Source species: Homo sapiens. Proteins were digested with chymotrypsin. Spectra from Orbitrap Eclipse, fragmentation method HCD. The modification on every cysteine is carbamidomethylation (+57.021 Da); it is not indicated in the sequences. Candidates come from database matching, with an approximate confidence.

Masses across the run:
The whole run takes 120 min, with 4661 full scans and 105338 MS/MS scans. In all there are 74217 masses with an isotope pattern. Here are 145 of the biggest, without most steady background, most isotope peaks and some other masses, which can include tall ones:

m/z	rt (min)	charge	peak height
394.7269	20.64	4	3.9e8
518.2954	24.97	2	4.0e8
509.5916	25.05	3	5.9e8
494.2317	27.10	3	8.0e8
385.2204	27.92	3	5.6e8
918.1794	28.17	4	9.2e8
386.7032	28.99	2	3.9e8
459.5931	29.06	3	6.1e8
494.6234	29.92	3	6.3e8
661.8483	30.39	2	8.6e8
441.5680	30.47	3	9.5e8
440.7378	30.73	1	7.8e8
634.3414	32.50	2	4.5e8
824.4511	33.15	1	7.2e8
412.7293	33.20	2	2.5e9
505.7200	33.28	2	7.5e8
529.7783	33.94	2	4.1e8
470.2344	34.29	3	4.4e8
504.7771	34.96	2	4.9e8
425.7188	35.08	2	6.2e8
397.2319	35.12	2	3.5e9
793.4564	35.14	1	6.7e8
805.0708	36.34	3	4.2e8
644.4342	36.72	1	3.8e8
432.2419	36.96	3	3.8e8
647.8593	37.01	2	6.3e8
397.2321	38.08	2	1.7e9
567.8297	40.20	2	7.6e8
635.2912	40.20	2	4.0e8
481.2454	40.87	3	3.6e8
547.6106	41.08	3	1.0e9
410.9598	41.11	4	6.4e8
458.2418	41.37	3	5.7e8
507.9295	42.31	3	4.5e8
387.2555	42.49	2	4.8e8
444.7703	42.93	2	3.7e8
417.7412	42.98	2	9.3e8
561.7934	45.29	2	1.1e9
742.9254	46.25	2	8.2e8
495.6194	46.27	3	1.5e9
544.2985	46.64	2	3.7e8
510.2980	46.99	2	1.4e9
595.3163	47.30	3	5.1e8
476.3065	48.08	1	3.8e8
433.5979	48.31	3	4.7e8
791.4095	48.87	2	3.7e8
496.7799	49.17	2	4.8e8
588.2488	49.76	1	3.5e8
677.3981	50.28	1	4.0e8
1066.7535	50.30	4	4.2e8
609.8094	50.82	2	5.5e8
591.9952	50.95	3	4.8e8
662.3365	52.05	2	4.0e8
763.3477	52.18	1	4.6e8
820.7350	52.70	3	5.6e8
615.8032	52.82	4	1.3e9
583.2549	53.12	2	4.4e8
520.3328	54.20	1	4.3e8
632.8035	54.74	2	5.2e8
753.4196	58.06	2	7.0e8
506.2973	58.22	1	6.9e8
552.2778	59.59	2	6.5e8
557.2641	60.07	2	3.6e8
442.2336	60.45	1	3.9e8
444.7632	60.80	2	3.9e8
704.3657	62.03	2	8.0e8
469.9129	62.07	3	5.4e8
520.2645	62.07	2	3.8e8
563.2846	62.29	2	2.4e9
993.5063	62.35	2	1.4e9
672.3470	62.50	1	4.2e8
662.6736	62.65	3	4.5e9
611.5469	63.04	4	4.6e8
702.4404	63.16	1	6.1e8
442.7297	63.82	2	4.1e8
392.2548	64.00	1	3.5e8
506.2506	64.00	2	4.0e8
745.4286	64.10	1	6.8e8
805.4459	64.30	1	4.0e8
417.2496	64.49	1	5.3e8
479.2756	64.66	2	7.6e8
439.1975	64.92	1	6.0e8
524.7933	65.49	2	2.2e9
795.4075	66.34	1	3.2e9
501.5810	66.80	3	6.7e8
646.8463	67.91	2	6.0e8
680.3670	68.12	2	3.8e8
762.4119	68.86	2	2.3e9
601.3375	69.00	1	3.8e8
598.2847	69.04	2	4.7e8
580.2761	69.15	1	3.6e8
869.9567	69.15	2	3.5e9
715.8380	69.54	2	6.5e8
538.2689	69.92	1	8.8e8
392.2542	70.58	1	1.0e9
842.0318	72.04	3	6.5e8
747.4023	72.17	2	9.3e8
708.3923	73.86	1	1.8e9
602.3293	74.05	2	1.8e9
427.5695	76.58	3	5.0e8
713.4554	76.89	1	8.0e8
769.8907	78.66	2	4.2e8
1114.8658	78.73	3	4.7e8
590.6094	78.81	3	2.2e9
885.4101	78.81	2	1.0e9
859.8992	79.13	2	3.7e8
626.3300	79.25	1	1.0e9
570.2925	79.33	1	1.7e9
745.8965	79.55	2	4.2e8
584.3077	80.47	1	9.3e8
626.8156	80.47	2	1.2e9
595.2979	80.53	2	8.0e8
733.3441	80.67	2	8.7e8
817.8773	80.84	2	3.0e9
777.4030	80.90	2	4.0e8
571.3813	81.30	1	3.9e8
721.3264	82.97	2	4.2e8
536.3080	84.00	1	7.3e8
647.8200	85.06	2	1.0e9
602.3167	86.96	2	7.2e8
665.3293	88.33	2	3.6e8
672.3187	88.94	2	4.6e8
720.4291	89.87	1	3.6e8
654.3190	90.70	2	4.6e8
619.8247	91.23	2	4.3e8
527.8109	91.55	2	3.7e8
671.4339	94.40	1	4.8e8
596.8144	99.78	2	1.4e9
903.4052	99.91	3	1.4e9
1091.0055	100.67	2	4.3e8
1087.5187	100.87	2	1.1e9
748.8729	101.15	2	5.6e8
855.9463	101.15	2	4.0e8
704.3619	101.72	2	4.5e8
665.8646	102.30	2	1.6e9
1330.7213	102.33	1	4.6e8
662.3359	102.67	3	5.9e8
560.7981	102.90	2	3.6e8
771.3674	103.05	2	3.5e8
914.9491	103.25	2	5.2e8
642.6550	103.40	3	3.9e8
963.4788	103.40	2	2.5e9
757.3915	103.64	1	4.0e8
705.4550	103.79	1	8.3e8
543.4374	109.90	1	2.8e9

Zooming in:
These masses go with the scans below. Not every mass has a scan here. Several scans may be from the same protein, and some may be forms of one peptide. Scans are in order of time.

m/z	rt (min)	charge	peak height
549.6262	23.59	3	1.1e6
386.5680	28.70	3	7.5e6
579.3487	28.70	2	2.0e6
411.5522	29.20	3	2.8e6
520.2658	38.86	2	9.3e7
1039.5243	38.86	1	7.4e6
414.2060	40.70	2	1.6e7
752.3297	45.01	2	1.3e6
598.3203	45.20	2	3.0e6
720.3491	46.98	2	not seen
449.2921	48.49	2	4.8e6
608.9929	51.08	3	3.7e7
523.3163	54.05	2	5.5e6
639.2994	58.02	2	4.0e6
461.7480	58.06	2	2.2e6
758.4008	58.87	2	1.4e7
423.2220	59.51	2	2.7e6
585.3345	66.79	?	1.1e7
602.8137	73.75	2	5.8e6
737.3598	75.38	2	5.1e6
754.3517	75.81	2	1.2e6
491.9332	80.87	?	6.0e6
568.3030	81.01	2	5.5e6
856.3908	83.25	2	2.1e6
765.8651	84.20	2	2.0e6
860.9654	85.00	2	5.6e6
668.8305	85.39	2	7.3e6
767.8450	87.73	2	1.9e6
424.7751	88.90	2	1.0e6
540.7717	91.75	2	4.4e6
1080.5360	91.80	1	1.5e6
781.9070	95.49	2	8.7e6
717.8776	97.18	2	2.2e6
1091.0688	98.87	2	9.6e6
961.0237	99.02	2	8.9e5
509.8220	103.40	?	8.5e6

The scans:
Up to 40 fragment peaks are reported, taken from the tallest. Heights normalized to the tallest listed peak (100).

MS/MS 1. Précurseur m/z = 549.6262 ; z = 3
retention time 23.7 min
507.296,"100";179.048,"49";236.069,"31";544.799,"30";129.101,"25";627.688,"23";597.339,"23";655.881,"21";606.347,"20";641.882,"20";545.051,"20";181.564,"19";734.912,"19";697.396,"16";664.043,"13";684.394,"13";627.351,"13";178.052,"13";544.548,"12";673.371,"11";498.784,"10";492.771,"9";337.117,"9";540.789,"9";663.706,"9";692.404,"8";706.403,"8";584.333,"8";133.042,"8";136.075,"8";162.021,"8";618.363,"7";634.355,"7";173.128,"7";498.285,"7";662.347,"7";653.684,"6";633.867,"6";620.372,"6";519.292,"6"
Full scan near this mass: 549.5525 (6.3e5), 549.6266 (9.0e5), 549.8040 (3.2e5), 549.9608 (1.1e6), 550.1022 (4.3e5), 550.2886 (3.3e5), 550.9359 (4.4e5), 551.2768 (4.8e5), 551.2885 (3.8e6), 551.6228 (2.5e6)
Marked peaks:
179.048: y1 +C
236.069: y2 +G
337.117: y3 +T
507.296: b9++
606.347: b11++ +PT
655.881: b12++ +V
706.403: b13++ +T
734.912: b14++ +G
498.285: b9-H2O++
498.784: b9-NH3++
597.339: b11-H2O++
697.396: b13-H2O++
133.042: Imm-C(cam)
Suggested sequence: RISKRSGLDPTVTGC
Reliability: good

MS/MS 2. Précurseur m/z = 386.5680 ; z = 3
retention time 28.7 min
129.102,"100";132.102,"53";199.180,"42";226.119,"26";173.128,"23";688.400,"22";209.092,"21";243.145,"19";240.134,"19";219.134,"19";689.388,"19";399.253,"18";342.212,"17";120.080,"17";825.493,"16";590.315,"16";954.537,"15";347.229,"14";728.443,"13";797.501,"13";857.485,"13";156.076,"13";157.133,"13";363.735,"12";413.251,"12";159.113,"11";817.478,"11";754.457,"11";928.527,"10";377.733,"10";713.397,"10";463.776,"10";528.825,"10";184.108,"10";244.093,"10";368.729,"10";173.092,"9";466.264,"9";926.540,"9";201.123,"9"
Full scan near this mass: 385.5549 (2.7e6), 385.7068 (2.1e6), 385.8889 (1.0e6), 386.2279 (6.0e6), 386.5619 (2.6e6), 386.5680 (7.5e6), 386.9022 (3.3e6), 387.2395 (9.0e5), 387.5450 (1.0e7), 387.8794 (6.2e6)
Marked peaks:
132.102: y1 +L
219.134: y2 +S
347.229: y3 +K
590.315: y5 +NE
689.388: y6 +V
817.478: y7 +K
466.264: y8++ +N
201.123: y2-H2O
199.180: a2
342.212: int(NKV)
Suggested sequence: LINKVNEKSL
Reliability: firm

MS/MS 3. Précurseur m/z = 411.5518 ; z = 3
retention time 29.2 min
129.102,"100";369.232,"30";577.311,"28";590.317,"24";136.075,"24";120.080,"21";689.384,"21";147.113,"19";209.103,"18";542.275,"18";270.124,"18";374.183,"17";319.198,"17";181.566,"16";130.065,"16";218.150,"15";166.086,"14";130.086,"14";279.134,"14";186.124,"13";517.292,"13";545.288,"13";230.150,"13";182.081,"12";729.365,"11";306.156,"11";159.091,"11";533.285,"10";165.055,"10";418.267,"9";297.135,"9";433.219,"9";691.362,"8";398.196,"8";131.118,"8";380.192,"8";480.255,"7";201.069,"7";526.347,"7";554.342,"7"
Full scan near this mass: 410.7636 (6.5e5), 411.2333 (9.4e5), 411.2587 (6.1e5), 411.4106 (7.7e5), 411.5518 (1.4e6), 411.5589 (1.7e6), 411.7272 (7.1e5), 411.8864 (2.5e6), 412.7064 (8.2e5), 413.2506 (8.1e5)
Marked peaks:
166.086: y1 +F
374.183: y3 +HA
542.275: y5 +PA
120.080: Imm-F
136.075: Imm-Y
Suggested sequence: IQGKTYPAHAF
Reliability: good

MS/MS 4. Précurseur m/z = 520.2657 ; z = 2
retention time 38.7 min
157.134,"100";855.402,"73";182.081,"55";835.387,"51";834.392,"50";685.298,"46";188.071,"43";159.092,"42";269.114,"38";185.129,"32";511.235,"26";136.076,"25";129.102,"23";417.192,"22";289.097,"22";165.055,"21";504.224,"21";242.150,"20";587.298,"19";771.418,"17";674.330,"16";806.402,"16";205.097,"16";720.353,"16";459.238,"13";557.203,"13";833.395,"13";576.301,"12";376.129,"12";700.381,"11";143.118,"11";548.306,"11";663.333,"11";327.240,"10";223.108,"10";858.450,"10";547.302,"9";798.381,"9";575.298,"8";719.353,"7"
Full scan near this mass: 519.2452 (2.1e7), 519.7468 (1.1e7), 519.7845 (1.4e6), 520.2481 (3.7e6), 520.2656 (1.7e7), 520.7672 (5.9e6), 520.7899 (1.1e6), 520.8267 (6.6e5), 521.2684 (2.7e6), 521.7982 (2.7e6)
Marked peaks:
182.081: y1 +Y
269.114: y2 +S
557.203: y5 +CGA
685.298: y6 +K
798.381: y7 +I
855.402: y8 +G
185.129: b2 +AL
242.150: b3 +G
700.381: b7
771.418: b8 +A
858.450: b9 +S
157.134: a2
289.097: int(CGA)
376.129: int(CGAS)
417.192: int(KCGA)
459.238: int(GIKC)
136.076: Imm-Y
Suggested sequence: ALGIKCGASY
Reliability: firm

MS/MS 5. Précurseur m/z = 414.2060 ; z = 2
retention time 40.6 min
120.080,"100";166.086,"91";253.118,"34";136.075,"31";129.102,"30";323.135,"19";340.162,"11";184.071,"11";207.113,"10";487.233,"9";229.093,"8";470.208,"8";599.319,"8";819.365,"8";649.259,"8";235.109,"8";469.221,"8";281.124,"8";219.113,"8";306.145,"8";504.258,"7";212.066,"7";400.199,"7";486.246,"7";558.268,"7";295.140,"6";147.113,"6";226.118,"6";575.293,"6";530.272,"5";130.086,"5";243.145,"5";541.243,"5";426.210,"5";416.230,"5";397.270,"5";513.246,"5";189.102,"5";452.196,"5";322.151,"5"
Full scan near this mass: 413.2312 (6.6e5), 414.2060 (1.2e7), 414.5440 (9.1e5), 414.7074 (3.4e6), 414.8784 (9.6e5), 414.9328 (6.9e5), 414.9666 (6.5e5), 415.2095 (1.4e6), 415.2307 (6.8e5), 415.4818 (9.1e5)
Marked peaks:
166.086: y1 +F
253.118: y2 +S
599.319: y5 +KFA
229.093: b2 +NN
504.258: b4 +KF
575.293: b5 +A
235.109: y2-H2O
306.145: y3-H2O
212.066: b2-NH3
340.162: b3-NH3
486.246: b4-H2O
487.233: b4-NH3
558.268: b5-NH3
219.113: int(FA)
243.145: int(NK)
120.080: Imm-F
Suggested sequence: NNKFASF
Reliability: firm

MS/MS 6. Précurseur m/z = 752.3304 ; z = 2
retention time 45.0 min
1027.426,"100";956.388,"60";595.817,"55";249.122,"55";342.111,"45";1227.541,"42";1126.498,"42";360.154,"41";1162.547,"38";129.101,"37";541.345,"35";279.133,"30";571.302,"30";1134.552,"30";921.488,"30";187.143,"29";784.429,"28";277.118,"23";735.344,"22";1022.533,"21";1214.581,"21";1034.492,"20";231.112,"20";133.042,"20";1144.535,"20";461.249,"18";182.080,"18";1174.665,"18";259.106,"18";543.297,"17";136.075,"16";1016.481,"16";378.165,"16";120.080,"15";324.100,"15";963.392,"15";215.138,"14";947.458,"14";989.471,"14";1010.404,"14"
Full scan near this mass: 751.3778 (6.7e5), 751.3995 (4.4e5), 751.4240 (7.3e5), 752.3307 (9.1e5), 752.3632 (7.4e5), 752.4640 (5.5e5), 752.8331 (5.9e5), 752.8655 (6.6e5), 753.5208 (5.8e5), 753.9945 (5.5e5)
Marked peaks:
182.080: y1 +Y
342.111: y2 +C
956.388: y8
1027.426: y9 +A
1126.498: y10 +V
1227.541: y11 +T
277.118: b2 +EF
378.165: b3 +T
947.458: b9
1034.492: b10 +S
1162.547: b11 +Q
324.100: y2-H2O
1010.404: y9-NH3
259.106: b2-H2O
360.154: b3-H2O
1016.481: b10-H2O
1144.535: b11-H2O
249.122: a2
1134.552: a11
120.080: Imm-F
133.042: Imm-C(cam)
136.075: Imm-Y
Suggested sequence: EFTVAGRDASQCY
Reliability: firm

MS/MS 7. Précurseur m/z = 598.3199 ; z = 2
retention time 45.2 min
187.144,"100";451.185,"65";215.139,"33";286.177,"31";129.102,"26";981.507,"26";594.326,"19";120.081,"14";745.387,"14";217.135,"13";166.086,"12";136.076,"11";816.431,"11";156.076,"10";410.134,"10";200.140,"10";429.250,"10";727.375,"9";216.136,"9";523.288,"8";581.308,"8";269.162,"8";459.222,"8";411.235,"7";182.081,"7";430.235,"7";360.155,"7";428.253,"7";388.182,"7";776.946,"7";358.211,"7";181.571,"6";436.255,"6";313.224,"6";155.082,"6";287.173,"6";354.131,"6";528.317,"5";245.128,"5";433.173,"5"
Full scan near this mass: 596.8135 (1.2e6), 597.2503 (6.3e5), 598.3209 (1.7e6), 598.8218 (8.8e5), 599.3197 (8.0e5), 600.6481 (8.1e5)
Marked peaks:
166.086: y1 +F
436.255: y4 +KAA
523.288: y5 +S
594.326: y6 +A
981.507: y10
215.139: b2 +TI
187.144: a2
269.162: int(ASK-H2O)
287.173: int(ASK)
358.211: int(ASKA)
388.182: int(SSNV)
120.081: Imm-F
Suggested sequence: TISSNVASKAAF
Reliability: good

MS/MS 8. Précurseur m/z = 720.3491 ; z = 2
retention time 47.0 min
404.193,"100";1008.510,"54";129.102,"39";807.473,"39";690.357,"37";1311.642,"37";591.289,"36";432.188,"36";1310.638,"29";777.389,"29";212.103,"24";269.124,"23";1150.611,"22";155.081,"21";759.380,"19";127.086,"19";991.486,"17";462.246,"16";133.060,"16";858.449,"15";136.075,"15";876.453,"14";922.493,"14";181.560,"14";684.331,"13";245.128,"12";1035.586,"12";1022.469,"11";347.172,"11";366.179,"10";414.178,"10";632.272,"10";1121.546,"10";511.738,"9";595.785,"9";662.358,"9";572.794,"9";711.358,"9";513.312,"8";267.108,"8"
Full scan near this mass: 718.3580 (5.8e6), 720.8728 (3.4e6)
Marked peaks:
133.060: y1 +N
684.331: y6
1008.510: y10
155.081: b2 +GP
212.103: b3 +G
269.124: b4 +G
432.188: b5 +Y
1022.469: b11
511.738: b11++
1121.546: b12 +V
991.486: y10-NH3
414.178: b5-H2O
595.785: b13-H2O++
127.086: a2
404.193: a5
366.179: int(HEV)
462.246: int(PGGIH)
591.289: int(PGGIHE)
136.075: Imm-Y
Suggested sequence: GPGGYPGGIHEVSVN
Reliability: firm

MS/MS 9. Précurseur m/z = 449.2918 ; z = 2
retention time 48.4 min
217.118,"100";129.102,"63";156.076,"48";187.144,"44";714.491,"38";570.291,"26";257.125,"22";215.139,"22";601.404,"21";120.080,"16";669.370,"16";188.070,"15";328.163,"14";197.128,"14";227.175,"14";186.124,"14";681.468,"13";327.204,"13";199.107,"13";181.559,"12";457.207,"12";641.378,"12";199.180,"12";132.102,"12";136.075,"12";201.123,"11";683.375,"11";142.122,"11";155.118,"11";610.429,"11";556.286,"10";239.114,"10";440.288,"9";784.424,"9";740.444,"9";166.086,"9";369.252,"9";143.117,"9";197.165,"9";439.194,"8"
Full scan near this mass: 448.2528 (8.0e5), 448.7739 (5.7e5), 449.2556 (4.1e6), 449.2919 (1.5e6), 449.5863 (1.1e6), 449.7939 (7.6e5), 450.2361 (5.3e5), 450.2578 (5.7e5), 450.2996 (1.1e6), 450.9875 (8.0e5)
Marked peaks:
217.118: y2 +PT
610.429: b6
681.468: b7 +A
199.107: y2-H2O
440.288: precursor-H2O++
Suggested sequence: KILLAAAPT
Reliability: tentative

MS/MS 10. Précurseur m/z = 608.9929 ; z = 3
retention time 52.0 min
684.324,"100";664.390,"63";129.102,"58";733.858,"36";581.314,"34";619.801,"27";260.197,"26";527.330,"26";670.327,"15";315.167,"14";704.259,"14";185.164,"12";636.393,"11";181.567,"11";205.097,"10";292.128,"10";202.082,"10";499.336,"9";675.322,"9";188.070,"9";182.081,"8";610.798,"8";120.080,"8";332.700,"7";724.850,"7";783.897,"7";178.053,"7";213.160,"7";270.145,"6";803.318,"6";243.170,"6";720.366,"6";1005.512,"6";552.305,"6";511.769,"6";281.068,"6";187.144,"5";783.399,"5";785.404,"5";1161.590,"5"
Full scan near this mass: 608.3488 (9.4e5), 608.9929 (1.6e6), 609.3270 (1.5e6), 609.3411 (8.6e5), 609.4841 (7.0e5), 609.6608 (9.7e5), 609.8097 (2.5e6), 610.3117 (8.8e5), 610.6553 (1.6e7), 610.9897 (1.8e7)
Marked peaks:
260.197: y2 +KL
1161.590: y10
527.330: b5
664.390: b6 +H
332.700: b6++
511.769: b9++ +PTC
619.801: b11++ +SE
684.324: b12++ +E
733.858: b13++ +V
783.399: b14++ +V
243.170: y2-NH3
610.798: b11-H2O++
675.322: b12-H2O++
724.850: b13-H2O++
499.336: a5
636.393: a6
704.259: int(PTCSEE)
783.897: b14++ 13C
Suggested sequence: RTVGIHPTCSEEVVKL
Reliability: good

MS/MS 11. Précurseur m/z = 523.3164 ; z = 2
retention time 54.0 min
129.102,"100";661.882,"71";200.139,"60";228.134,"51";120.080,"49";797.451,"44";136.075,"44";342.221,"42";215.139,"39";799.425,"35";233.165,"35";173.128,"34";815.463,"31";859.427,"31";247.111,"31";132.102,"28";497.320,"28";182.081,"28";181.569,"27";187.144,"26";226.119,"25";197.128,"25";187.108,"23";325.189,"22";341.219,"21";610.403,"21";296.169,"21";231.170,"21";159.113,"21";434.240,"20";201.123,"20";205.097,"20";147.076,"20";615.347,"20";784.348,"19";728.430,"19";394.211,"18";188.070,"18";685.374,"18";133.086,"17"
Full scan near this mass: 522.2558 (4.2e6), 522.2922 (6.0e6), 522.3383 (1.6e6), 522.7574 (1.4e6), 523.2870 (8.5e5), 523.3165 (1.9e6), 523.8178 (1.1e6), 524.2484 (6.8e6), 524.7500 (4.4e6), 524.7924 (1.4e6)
Marked peaks:
132.102: y1 +L
231.170: y2 +V
215.139: b2 +IT
615.347: b6
728.430: b7 +I
815.463: b8 +S
197.128: b2-H2O
797.451: b8-H2O
187.144: a2
Suggested sequence: ITAKNSISVL
Reliability: firm

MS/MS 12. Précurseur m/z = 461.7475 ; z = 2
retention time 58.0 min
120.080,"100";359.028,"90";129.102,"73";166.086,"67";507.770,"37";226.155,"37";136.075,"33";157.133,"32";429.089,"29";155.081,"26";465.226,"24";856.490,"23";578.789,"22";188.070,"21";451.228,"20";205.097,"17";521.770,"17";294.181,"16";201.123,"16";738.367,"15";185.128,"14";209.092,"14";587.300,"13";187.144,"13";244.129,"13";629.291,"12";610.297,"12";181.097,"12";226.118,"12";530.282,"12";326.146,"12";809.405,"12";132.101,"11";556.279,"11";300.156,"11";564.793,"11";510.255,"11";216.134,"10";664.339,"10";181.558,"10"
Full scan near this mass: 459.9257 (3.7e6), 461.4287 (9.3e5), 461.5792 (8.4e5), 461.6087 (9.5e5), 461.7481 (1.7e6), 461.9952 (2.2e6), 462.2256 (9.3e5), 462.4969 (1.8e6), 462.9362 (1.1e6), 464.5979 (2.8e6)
Marked peaks:
166.086: y1 +F
294.181: y2 +K
510.255: y4 +TD
738.367: y6 +DI
809.405: y7 +A
185.128: b2 +LA
300.156: b3 +D
157.133: a2
120.080: Imm-F
Suggested sequence: LADITDKF
Reliability: firm

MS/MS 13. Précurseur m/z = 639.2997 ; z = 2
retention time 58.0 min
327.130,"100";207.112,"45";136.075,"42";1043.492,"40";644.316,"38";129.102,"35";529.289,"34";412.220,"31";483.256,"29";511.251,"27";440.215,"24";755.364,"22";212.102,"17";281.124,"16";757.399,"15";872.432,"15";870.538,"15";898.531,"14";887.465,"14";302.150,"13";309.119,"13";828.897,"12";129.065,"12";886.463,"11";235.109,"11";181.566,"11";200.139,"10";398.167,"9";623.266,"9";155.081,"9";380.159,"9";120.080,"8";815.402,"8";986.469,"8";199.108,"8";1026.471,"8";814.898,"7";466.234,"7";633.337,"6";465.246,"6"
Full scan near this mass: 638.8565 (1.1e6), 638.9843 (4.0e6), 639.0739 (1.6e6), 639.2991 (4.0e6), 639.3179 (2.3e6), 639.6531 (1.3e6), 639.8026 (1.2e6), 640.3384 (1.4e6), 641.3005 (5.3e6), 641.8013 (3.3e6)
Marked peaks:
302.150: y2 +PW
529.289: y4 +AR
644.316: y5 +D
757.399: y6 +L
872.432: y7 +D
986.469: y8 +N
1043.492: y9 +G
235.109: b2 +AY
1026.471: y9-NH3
207.112: a2
136.075: Imm-Y
Suggested sequence: AYGNDLDARPW
Reliability: fair
Next best: AYGNDIDARPW [speculative]
These differ only by I and L, which have the same mass.

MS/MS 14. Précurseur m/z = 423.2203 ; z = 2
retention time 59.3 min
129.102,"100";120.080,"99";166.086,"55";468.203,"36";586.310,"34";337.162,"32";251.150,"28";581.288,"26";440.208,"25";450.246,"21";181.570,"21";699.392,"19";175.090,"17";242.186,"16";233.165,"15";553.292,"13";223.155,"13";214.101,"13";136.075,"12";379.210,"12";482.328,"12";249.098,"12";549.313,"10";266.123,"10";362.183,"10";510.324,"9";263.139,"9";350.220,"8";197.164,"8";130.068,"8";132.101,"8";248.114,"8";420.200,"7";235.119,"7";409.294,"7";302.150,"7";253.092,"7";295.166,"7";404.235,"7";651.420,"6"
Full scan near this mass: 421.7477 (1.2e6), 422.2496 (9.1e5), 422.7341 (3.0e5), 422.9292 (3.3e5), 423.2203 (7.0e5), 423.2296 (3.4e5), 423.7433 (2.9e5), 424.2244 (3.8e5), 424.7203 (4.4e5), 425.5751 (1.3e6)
Marked peaks:
166.086: y1 +F
468.203: b4
581.288: b5 +L
175.090: a2
440.208: a4
553.292: a5
337.162: int(AQH)
350.220: int(HLV)
379.210: int(QHL)
450.246: int(AQHL)
120.080: Imm-F
Suggested sequence: MAQHLVF
Reliability: tentative
Next best: HIVACVF [speculative]
Different peptides fit this precursor.

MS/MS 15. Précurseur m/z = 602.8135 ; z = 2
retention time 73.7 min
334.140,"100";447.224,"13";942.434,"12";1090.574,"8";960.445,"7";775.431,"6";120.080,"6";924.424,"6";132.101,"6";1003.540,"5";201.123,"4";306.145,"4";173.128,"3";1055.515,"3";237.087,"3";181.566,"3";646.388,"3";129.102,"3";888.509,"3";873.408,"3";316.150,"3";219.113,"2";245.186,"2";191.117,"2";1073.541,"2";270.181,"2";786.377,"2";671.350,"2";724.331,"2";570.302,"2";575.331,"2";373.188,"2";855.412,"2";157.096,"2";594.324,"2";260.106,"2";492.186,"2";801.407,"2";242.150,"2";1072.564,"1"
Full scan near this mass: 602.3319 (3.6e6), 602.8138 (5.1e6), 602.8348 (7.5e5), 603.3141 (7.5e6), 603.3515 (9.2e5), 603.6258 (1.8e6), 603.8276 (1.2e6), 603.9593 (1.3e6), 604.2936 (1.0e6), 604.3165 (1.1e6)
Marked peaks:
132.101: y1 +L
245.186: y2 +L
219.113: b2 +FA
570.302: b5 +TIH
671.350: b6 +T
786.377: b7 +D
873.408: b8 +S
960.445: b9 +S
942.434: b9-H2O
1055.515: b10-H2O
191.117: a2
120.080: Imm-F
Suggested sequence: FATIHTDSSLL
Reliability: firm

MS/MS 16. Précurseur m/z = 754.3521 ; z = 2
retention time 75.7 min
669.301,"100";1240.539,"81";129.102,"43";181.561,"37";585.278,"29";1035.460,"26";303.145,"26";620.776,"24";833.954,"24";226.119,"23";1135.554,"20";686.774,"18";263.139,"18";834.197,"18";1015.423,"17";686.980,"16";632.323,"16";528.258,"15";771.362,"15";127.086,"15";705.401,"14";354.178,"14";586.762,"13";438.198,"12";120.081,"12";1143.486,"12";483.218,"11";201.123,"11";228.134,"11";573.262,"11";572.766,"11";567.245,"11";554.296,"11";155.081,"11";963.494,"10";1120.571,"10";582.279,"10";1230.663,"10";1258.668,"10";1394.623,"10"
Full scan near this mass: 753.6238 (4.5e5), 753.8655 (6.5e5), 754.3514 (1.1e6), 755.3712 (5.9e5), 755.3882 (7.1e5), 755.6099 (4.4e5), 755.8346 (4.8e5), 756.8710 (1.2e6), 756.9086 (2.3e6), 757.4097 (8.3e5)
Marked peaks:
303.145: y2 +HF
528.258: y4 +PQ
585.278: y5 +G
771.362: y6 +W
1015.423: y8 +DE
1143.486: y9 +Q
1240.539: y10 +P
620.776: y10++
669.301: y11++ +P
1394.623: y12 +G
127.086: int(GP-CO)
155.081: int(GP)
226.119: int(PQ)
438.198: int(PPQD)
567.245: int(PPQDE)
120.081: Imm-F
Suggested sequence: LGPPQDEWGPQHF
Reliability: firm

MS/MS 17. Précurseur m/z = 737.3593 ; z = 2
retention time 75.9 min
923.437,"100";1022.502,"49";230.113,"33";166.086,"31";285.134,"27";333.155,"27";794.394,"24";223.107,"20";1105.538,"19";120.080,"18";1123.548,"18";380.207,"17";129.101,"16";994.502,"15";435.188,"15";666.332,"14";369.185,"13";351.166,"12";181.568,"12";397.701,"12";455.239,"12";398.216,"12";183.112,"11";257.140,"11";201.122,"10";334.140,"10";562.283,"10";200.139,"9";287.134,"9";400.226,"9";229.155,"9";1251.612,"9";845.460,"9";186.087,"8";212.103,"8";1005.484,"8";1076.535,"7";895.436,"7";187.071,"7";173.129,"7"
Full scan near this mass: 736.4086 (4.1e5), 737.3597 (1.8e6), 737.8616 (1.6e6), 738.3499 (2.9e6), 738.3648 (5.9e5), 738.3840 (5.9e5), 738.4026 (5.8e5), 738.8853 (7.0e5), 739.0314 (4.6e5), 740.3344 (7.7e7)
Marked peaks:
166.086: y1 +F
223.107: y2 +G
351.166: y3 +Q
285.134: b2 +HF
398.216: b3 +L
455.239: b4 +G
666.332: b6 +PN
369.185: b7++ +A
794.394: b8 +G
397.701: b8++
923.437: b9 +E
1022.502: b10 +V
1123.548: b11 +T
562.283: b11++
1251.612: b12 +Q
333.155: y3-H2O
334.140: y3-NH3
435.188: y4-NH3
380.207: b3-H2O
1005.484: b10-NH3
1105.538: b11-H2O
257.140: a2
895.436: a9
994.502: a10
173.129: int(VT-CO)
183.112: int(VT-H2O)
186.087: int(NA)
187.071: int(GE)
201.122: int(VT)
212.103: int(PN)
230.113: int(TQ)
287.134: int(TQG)
120.080: Imm-F
Suggested sequence: HFLGPNAGEVTQGF
Reliability: firm

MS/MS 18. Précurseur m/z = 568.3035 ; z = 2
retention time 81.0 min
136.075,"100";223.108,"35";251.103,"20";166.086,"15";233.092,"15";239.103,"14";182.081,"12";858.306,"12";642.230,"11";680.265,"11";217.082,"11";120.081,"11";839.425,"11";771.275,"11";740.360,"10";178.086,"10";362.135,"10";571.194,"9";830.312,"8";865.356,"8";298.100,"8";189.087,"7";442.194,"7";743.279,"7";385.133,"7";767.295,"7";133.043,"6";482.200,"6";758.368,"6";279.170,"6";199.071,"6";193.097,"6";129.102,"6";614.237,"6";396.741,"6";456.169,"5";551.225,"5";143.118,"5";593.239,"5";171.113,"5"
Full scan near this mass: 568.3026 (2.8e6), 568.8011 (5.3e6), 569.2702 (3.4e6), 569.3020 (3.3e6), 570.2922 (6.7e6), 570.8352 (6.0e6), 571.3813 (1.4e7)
Marked peaks:
166.086: y1 +F
279.170: y2 +L
442.194: b4
758.368: b7 +TKS
740.360: b7-H2O
839.425: b8-H2O
120.081: Imm-F
Suggested sequence: (ac)-AEQATKSVLF
Reliability: good

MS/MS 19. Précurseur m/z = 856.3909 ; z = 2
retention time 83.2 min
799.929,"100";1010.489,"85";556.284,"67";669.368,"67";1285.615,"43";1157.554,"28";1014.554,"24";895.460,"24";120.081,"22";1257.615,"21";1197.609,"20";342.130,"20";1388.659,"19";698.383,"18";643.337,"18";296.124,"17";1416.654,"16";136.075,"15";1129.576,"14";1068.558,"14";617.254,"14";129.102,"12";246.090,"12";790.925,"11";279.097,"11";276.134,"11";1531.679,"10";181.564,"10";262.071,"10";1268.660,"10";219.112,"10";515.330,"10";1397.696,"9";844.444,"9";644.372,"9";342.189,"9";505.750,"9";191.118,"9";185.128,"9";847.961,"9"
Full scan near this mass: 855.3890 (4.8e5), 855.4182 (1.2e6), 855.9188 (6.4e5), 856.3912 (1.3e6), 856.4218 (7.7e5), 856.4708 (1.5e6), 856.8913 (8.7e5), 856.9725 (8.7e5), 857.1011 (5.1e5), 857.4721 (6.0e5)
Marked peaks:
296.124: y2 +NY
342.189: b3 +GQR
556.284: b5 +VD
669.368: b6 +L
895.460: b8 +PE
1010.489: b9 +D
505.750: b9++
1157.554: b10 +F
1285.615: b11 +Q
1416.654: b12 +M
279.097: y2-NH3
1257.615: a11
1388.659: a12
246.090: int(MN)
276.134: int(FQ)
342.130: int(PED)
617.254: int(PEDFQ)
120.081: Imm-F
136.075: Imm-Y
Suggested sequence: GQRVDLPEDFQMNY
Reliability: firm

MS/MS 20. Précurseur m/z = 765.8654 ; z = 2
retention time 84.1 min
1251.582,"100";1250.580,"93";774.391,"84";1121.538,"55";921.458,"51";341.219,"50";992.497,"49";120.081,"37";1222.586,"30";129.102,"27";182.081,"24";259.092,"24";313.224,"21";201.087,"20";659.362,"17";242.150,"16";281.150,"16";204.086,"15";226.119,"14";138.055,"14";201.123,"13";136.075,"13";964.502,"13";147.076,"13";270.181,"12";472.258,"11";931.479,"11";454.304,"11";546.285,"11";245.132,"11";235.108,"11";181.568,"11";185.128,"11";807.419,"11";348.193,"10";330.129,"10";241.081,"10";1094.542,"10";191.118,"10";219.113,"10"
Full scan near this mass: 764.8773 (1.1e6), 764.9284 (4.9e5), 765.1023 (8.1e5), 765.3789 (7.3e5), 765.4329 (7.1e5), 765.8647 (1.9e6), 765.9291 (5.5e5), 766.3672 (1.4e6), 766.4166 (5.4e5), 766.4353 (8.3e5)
Marked peaks:
182.081: y1 +Y
281.150: y2 +V
659.362: b5
774.391: b6 +D
921.458: b7 +F
992.497: b8 +A
1121.538: b9 +E
1250.580: b10 +E
964.502: a8
1222.586: a10
191.118: int(FA-CO)
201.087: int(AE)
219.113: int(FA)
241.081: int(EE-H2O)
259.092: int(EE)
330.129: int(AEE)
120.081: Imm-F
136.075: Imm-Y
1251.582: b10 13C
Suggested sequence: RFQNIDFAEEVY
Reliability: firm

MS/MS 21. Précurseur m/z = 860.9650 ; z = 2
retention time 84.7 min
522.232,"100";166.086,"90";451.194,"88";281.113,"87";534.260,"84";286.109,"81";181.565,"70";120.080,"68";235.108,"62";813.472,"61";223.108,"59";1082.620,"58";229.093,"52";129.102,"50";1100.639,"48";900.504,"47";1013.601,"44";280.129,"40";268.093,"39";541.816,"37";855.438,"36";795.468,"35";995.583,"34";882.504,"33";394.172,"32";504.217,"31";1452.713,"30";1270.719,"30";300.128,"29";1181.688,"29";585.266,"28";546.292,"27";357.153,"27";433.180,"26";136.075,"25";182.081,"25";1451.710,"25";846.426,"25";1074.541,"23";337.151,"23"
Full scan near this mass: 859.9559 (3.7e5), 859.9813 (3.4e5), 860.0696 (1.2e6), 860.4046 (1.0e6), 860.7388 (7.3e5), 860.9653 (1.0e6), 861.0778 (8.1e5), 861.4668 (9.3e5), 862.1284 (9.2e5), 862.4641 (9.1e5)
Marked peaks:
166.086: y1 +F
223.108: y2 +G
280.129: y3 +G
337.151: y4 +G
394.172: y5 +G
451.194: y6 +G
522.232: y7 +A
1013.601: b11
1100.639: b12 +S
795.468: b9-H2O
882.504: b10-H2O
995.583: b11-H2O
1082.620: b12-H2O
541.816: b12-H2O++
1181.688: b13-H2O
129.102: a2
229.093: int(GGGG)
120.080: Imm-F
Suggested sequence: VGLGGTKSISISVAGGGGGF
Reliability: firm

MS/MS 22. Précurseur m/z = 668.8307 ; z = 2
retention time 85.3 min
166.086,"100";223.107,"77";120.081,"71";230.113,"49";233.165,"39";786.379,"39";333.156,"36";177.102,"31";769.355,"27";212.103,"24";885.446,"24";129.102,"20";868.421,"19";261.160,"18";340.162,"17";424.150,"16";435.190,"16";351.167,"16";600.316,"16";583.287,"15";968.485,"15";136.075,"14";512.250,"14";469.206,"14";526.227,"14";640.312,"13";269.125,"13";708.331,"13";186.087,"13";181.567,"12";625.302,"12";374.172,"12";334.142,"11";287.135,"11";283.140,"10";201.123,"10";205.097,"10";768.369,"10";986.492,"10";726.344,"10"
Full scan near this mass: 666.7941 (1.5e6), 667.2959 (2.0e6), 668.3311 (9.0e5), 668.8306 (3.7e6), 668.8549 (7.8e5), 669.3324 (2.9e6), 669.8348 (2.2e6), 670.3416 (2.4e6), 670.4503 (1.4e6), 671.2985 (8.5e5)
Compared with scan 17, the neutral mass is about 137.06 Da lighter. Shared peaks include scan 17's y1, y2 and y3. Moved by the same mass: scan 17's b3 to 261.160 (b2 here), b9 to 786.379 (b8 here), b10 to 885.446 (b9 here), b11 to 986.492 (b10 here).
Marked peaks:
166.086: y1 +F
223.107: y2 +G
351.167: y3 +Q
261.160: b2 +FL
600.316: b6
786.379: b8 +GE
885.446: b9 +V
986.492: b10 +T
205.097: y2-H2O
333.156: y3-H2O
334.142: y3-NH3
435.190: y4-NH3
512.250: b5-NH3
583.287: b6-NH3
640.312: b7-NH3
768.369: b8-H2O
769.355: b8-NH3
868.421: b9-NH3
968.485: b10-H2O
233.165: a2
186.087: int(NA)
201.123: int(VT)
212.103: int(PN)
230.113: int(TQ)
269.125: int(GPN)
283.140: int(PNA)
287.135: int(TQG)
340.162: int(GPNA)
469.206: int(PNAGE)
120.081: Imm-F
Suggested sequence: FLGPNAGEVTQGF
Reliability: firm

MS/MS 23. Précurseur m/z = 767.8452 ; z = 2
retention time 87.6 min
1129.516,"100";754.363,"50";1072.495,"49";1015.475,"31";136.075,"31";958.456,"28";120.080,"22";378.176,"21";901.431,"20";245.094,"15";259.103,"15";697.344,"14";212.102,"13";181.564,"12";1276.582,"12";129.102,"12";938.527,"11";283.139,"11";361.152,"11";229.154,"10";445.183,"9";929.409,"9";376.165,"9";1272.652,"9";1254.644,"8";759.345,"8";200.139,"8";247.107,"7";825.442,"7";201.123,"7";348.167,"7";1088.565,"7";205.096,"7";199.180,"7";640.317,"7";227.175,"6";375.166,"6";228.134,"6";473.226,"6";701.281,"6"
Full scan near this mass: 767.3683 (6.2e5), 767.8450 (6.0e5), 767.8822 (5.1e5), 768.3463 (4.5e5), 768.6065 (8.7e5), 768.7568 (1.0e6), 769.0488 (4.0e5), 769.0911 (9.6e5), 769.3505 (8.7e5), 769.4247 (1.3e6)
Marked peaks:
640.317: y6
697.344: y7 +G
754.363: y8 +G
901.431: y9 +F
958.456: y10 +G
1015.475: y11 +G
1072.495: y12 +G
1129.516: y13 +G
1276.582: y14 +F
259.103: b4
205.096: y2-H2O
445.183: b6-H2O
120.080: Imm-F
Suggested sequence: SGGGFGGGGFGGGRFGGF
Reliability: firm

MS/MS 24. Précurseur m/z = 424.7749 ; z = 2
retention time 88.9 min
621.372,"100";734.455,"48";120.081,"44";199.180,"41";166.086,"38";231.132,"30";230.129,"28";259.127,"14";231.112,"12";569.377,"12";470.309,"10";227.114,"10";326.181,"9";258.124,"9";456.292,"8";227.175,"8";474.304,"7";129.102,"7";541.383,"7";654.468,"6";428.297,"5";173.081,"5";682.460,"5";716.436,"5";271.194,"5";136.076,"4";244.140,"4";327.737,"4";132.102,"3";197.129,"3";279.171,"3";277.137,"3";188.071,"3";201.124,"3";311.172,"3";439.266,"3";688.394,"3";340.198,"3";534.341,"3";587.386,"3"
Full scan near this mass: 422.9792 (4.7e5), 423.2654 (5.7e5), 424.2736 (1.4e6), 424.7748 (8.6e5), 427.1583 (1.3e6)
Marked peaks:
166.086: y1 +F
279.171: y2 +L
534.341: y4 +RV
621.372: y5 +S
734.455: y6 +L
227.175: b2 +LL
470.309: b4 +SR
569.377: b5 +V
682.460: b6 +L
199.180: a2
541.383: a5
654.468: a6
201.124: int(LS)
244.140: int(SR)
456.292: int(LSRV)
120.081: Imm-F
Suggested sequence: LLSRVLF isolated at M+1
Reliability: firm

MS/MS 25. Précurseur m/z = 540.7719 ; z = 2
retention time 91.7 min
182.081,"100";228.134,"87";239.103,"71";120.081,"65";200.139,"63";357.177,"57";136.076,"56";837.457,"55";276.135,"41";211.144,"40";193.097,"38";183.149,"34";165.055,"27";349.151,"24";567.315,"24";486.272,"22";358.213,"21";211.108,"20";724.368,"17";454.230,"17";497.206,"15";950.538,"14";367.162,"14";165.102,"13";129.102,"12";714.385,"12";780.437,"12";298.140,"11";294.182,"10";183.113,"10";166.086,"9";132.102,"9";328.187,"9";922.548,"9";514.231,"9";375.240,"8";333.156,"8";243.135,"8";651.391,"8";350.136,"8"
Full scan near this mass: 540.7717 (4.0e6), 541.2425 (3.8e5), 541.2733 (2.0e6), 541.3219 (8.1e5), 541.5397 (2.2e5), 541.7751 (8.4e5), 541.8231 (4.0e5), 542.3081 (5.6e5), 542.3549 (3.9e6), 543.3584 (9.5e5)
Marked peaks:
182.081: y1 +Y
239.103: y2 +G
367.162: y3 +Q
514.231: y4 +F
724.368: y6 +PI
228.134: b2 +NL
357.177: b3 +E
454.230: b4 +P
567.315: b5 +I
714.385: b6 +F
349.151: y3-H2O
350.136: y3-NH3
497.206: y4-NH3
211.108: b2-NH3
200.139: a2
183.149: int(PI-CO)
211.144: int(PI)
243.135: int(LE)
276.135: int(FQ)
333.156: int(FQG)
358.213: int(PIF)
486.272: int(PIFQ)
120.081: Imm-F
136.076: Imm-Y
Suggested sequence: NLEPIFQGY
Reliability: firm

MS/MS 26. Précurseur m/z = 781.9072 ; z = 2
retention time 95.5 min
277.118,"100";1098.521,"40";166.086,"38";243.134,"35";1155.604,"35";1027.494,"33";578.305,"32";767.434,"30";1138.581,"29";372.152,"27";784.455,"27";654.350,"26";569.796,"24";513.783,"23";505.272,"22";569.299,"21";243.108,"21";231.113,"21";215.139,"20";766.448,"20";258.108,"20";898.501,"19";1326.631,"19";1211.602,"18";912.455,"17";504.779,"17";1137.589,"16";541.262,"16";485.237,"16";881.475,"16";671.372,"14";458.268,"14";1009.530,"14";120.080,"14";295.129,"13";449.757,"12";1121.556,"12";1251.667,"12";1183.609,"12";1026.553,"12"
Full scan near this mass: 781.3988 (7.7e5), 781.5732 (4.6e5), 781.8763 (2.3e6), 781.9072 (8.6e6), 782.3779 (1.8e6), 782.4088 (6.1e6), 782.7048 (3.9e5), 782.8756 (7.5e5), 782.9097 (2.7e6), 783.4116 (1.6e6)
Marked peaks:
166.086: y1 +F
295.129: y2 +E
671.372: b6
784.455: b7 +L
898.501: b8 +N
449.757: b8++
1026.553: b9 +Q
513.783: b9++
1155.604: b10 +E
578.305: b10++
277.118: y2-H2O
541.262: b5-NH3
654.350: b6-NH3
766.448: b7-H2O
767.434: b7-NH3
881.475: b8-NH3
1009.530: b9-NH3
504.779: b9-H2O++
505.272: b9-NH3++
1137.589: b10-H2O
1138.581: b10-NH3
569.299: b10-H2O++
569.796: b10-NH3++
1251.667: b11-NH3
215.139: int(EI-CO)
243.108: int(NQ)
243.134: int(EI)
258.108: int(QE)
372.152: int(NQE)
485.237: int(LNQE)
120.080: Imm-F
Suggested sequence: QSKVDLLNQEIEF
Reliability: firm

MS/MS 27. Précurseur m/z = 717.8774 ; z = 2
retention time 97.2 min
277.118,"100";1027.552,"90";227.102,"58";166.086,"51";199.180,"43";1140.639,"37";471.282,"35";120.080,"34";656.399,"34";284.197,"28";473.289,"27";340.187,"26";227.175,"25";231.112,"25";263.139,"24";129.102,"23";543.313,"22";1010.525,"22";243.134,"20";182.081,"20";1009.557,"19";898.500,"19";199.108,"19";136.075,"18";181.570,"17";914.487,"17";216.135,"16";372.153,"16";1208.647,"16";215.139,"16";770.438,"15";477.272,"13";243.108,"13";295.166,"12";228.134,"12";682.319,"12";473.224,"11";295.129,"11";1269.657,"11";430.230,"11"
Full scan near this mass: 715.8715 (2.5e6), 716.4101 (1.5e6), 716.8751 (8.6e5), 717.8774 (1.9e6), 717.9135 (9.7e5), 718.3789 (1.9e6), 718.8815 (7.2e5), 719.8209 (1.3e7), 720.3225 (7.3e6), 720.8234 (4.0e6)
Relative to scan 26, the neutral mass is about 128.06 Da lighter. The peaks in common include scan 26's y1 and y2. Shifted by that mass: that scan's b6 to 543.313 (b5 here), b7 to 656.399 (b6 here), b8 to 770.438 (b7 here), b9 to 898.500 (b8 here), b10 to 1027.552 (b9 here).
Marked peaks:
166.086: y1 +F
295.129: y2 +E
216.135: b2 +SK
430.230: b4 +VD
543.313: b5 +L
656.399: b6 +L
770.438: b7 +N
898.500: b8 +Q
1027.552: b9 +E
1140.639: b10 +I
1269.657: b11 +E
277.118: y2-H2O
199.108: b2-NH3
1010.525: b9-NH3
199.180: int(LL-CO)
215.139: int(EI-CO)
227.175: int(LL)
228.134: int(LN)
243.108: int(NQ)
243.134: int(EI)
372.153: int(NQE)
120.080: Imm-F
Suggested sequence: SKVDLLNQEIEF
Reliability: firm

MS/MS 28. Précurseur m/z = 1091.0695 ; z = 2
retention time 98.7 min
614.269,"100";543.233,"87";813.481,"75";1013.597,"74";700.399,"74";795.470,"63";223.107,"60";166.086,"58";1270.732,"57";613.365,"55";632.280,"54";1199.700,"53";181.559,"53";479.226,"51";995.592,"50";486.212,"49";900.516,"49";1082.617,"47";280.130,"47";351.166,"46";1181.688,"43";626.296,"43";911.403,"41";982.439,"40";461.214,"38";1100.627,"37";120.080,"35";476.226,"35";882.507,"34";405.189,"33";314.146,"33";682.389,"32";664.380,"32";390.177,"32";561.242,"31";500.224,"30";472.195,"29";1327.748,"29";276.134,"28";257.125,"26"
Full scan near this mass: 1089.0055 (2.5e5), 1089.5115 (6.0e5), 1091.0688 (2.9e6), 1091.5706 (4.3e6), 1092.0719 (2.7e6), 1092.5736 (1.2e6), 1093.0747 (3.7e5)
Compared with scan 21, the neutral mass is about 460.21 Da heavier. The peaks in common include that scan's b11, b12, y1, y2 and y3. Moved by the same mass: that scan's y6 to 911.403 (y12 here), y7 to 982.439 (y13 here).
Marked peaks:
166.086: y1 +F
223.107: y2 +G
280.130: y3 +G
351.166: y4 +A
479.226: y6 +GA
626.296: y7 +F
911.403: y12
982.439: y13 +A
613.365: b7
700.399: b8 +S
813.481: b9 +I
900.516: b10 +S
1013.597: b11 +I
1100.627: b12 +S
1199.700: b13 +V
1270.732: b14 +A
1327.748: b15 +G
664.380: b15++
682.389: b8-H2O
795.470: b9-H2O
882.507: b10-H2O
995.592: b11-H2O
1082.617: b12-H2O
1181.688: b13-H2O
257.125: int(GAAG)
276.134: int(FGA)
120.080: Imm-F
Suggested sequence: VGLGGTKSISISVAGGGGGFGAAGGF
Reliability: firm

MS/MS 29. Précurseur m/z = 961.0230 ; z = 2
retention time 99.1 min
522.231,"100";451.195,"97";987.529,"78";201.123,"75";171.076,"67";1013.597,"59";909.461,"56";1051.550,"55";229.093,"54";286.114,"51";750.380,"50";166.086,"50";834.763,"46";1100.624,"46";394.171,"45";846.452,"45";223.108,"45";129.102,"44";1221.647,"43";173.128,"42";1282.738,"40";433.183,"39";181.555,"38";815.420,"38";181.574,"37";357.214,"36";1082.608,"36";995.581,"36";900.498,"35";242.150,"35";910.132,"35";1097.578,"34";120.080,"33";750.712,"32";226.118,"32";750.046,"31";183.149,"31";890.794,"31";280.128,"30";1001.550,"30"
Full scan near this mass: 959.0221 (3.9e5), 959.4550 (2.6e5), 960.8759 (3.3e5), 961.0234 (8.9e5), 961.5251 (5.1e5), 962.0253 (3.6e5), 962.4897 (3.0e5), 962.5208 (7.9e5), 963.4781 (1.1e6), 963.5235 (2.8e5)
Relative to scan 21, the neutral mass is about 200.12 Da heavier. Recurring here: that scan's y1, y2, y3, y5, y6 and y7.
Marked peaks:
166.086: y1 +F
223.108: y2 +G
280.128: y3 +G
394.171: y5 +GG
451.195: y6 +G
522.231: y7 +A
201.123: b2 +SL
357.214: b4 +VG
1013.597: b11
1100.624: b12 +S
995.581: b11-H2O
1082.608: b12-H2O
1282.738: b14-H2O
173.128: a2
229.093: int(GGGG)
120.080: Imm-F
Suggested sequence: SLVGLGGTKSISISVAGGGGGF
Reliability: firm

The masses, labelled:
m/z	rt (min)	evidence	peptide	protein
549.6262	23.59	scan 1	RISKRSGLDPTVTGC	TXNRD2
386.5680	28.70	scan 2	LINKVNEKSL	GDA
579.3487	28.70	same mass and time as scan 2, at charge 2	LINKVNEKSL	GDA
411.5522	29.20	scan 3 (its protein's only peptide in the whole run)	IQGKTYPAHAF	PXMP4 (rests on one peptide)
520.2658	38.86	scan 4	ALGIKCGASY	TXNRD2
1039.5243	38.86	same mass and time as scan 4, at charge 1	ALGIKCGASY	TXNRD2
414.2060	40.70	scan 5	NNKFASF	KRT2 (or a close relative)
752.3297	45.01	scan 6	EFTVAGRDASQCY	TXNRD2
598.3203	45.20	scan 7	TISSNVASKAAF	KRT2 (or a close relative)
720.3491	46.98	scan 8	GPGGYPGGIHEVSVN	KRT2 (or a close relative)
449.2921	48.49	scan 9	KILLAAAPT (uncertain)	STRIP1 (or a close relative), if the peptide is right
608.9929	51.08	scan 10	RTVGIHPTCSEEVVKL	TXNRD2
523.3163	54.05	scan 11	ITAKNSISVL	STRIP1 (or a close relative)
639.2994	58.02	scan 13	AYGNDLDARPW (I or L uncertain)	STRIP1 (or a close relative)
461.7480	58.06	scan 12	LADITDKF	GDA
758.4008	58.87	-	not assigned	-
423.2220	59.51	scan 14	MAQHLVF (only a guess)	STRIP1, if the peptide is right
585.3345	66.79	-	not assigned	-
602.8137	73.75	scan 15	FATIHTDSSLL	GDA
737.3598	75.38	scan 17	HFLGPNAGEVTQGF	TXNRD2
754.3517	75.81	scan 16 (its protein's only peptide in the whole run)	LGPPQDEWGPQHF	C3orf38 (rests on one peptide)
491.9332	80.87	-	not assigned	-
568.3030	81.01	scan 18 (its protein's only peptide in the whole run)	(ac)-AEQATKSVLF	ACP1 (rests on one peptide)
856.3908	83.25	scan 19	GQRVDLPEDFQMNY	STRIP1
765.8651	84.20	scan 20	RFQNIDFAEEVY	GDA
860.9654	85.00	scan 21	VGLGGTKSISISVAGGGGGF	KRT2 (or a close relative)
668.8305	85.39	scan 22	FLGPNAGEVTQGF	TXNRD2
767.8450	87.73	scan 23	SGGGFGGGGFGGGRFGGF	KRT2 (or a close relative)
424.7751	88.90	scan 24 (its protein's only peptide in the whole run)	LLSRVLF isolated at M+1	PXMP4 (rests on one peptide)
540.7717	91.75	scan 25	NLEPIFQGY	KRT2 (or a close relative)
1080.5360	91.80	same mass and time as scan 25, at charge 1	NLEPIFQGY	KRT2 (or a close relative)
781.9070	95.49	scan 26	QSKVDLLNQEIEF	KRT2 (or a close relative)
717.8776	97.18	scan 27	SKVDLLNQEIEF	KRT2 (or a close relative)
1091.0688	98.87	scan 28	VGLGGTKSISISVAGGGGGFGAAGGF	KRT2 (or a close relative)
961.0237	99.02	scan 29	SLVGLGGTKSISISVAGGGGGF	KRT2 (or a close relative)
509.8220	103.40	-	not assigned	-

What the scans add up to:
- Scans 1, 4, 6, 10, 17 and 22: 6 peptides of Thioredoxin reductase 2, mitochondrial (TXNRD2, Q9NNW7). These scans cover residues 435-447, 464-487 and 492-522 of its 524 residues.
- Scans 2, 12, 15 and 20: 4 peptides of Guanine deaminase (GDA, Q9Y2T3). These scans cover residues 113-124, 142-160 and 354-363 of its 454 residues.
- Scans 3 and 24: 2 peptides of Peroxisomal membrane protein 4 (PXMP4, Q9Y6I8). These scans cover residues 95-105 and 130-136 of its 212 residues.
- Scans 5, 7, 8, 21, 23, 25, 26, 27, 28 and 29: 10 peptides of Keratin, type II cytoskeletal 2 epidermal (KRT2, P35908). These scans cover residues 62-89, 109-126, 142-156, 186-192, 224-232, 300-312 and 507-518 of its 639 residues. 1 of the peptides could also come from a close relative.
- Scans 11, 13 and 19: 3 peptides of Striatin-interacting protein 1 (STRIP1, Q5VSL9). These scans cover residues 625-634, 752-762 and 804-817 of its 837 residues. 2 of the peptides could also come from a close relative. Scans 9 and 14 may belong here too.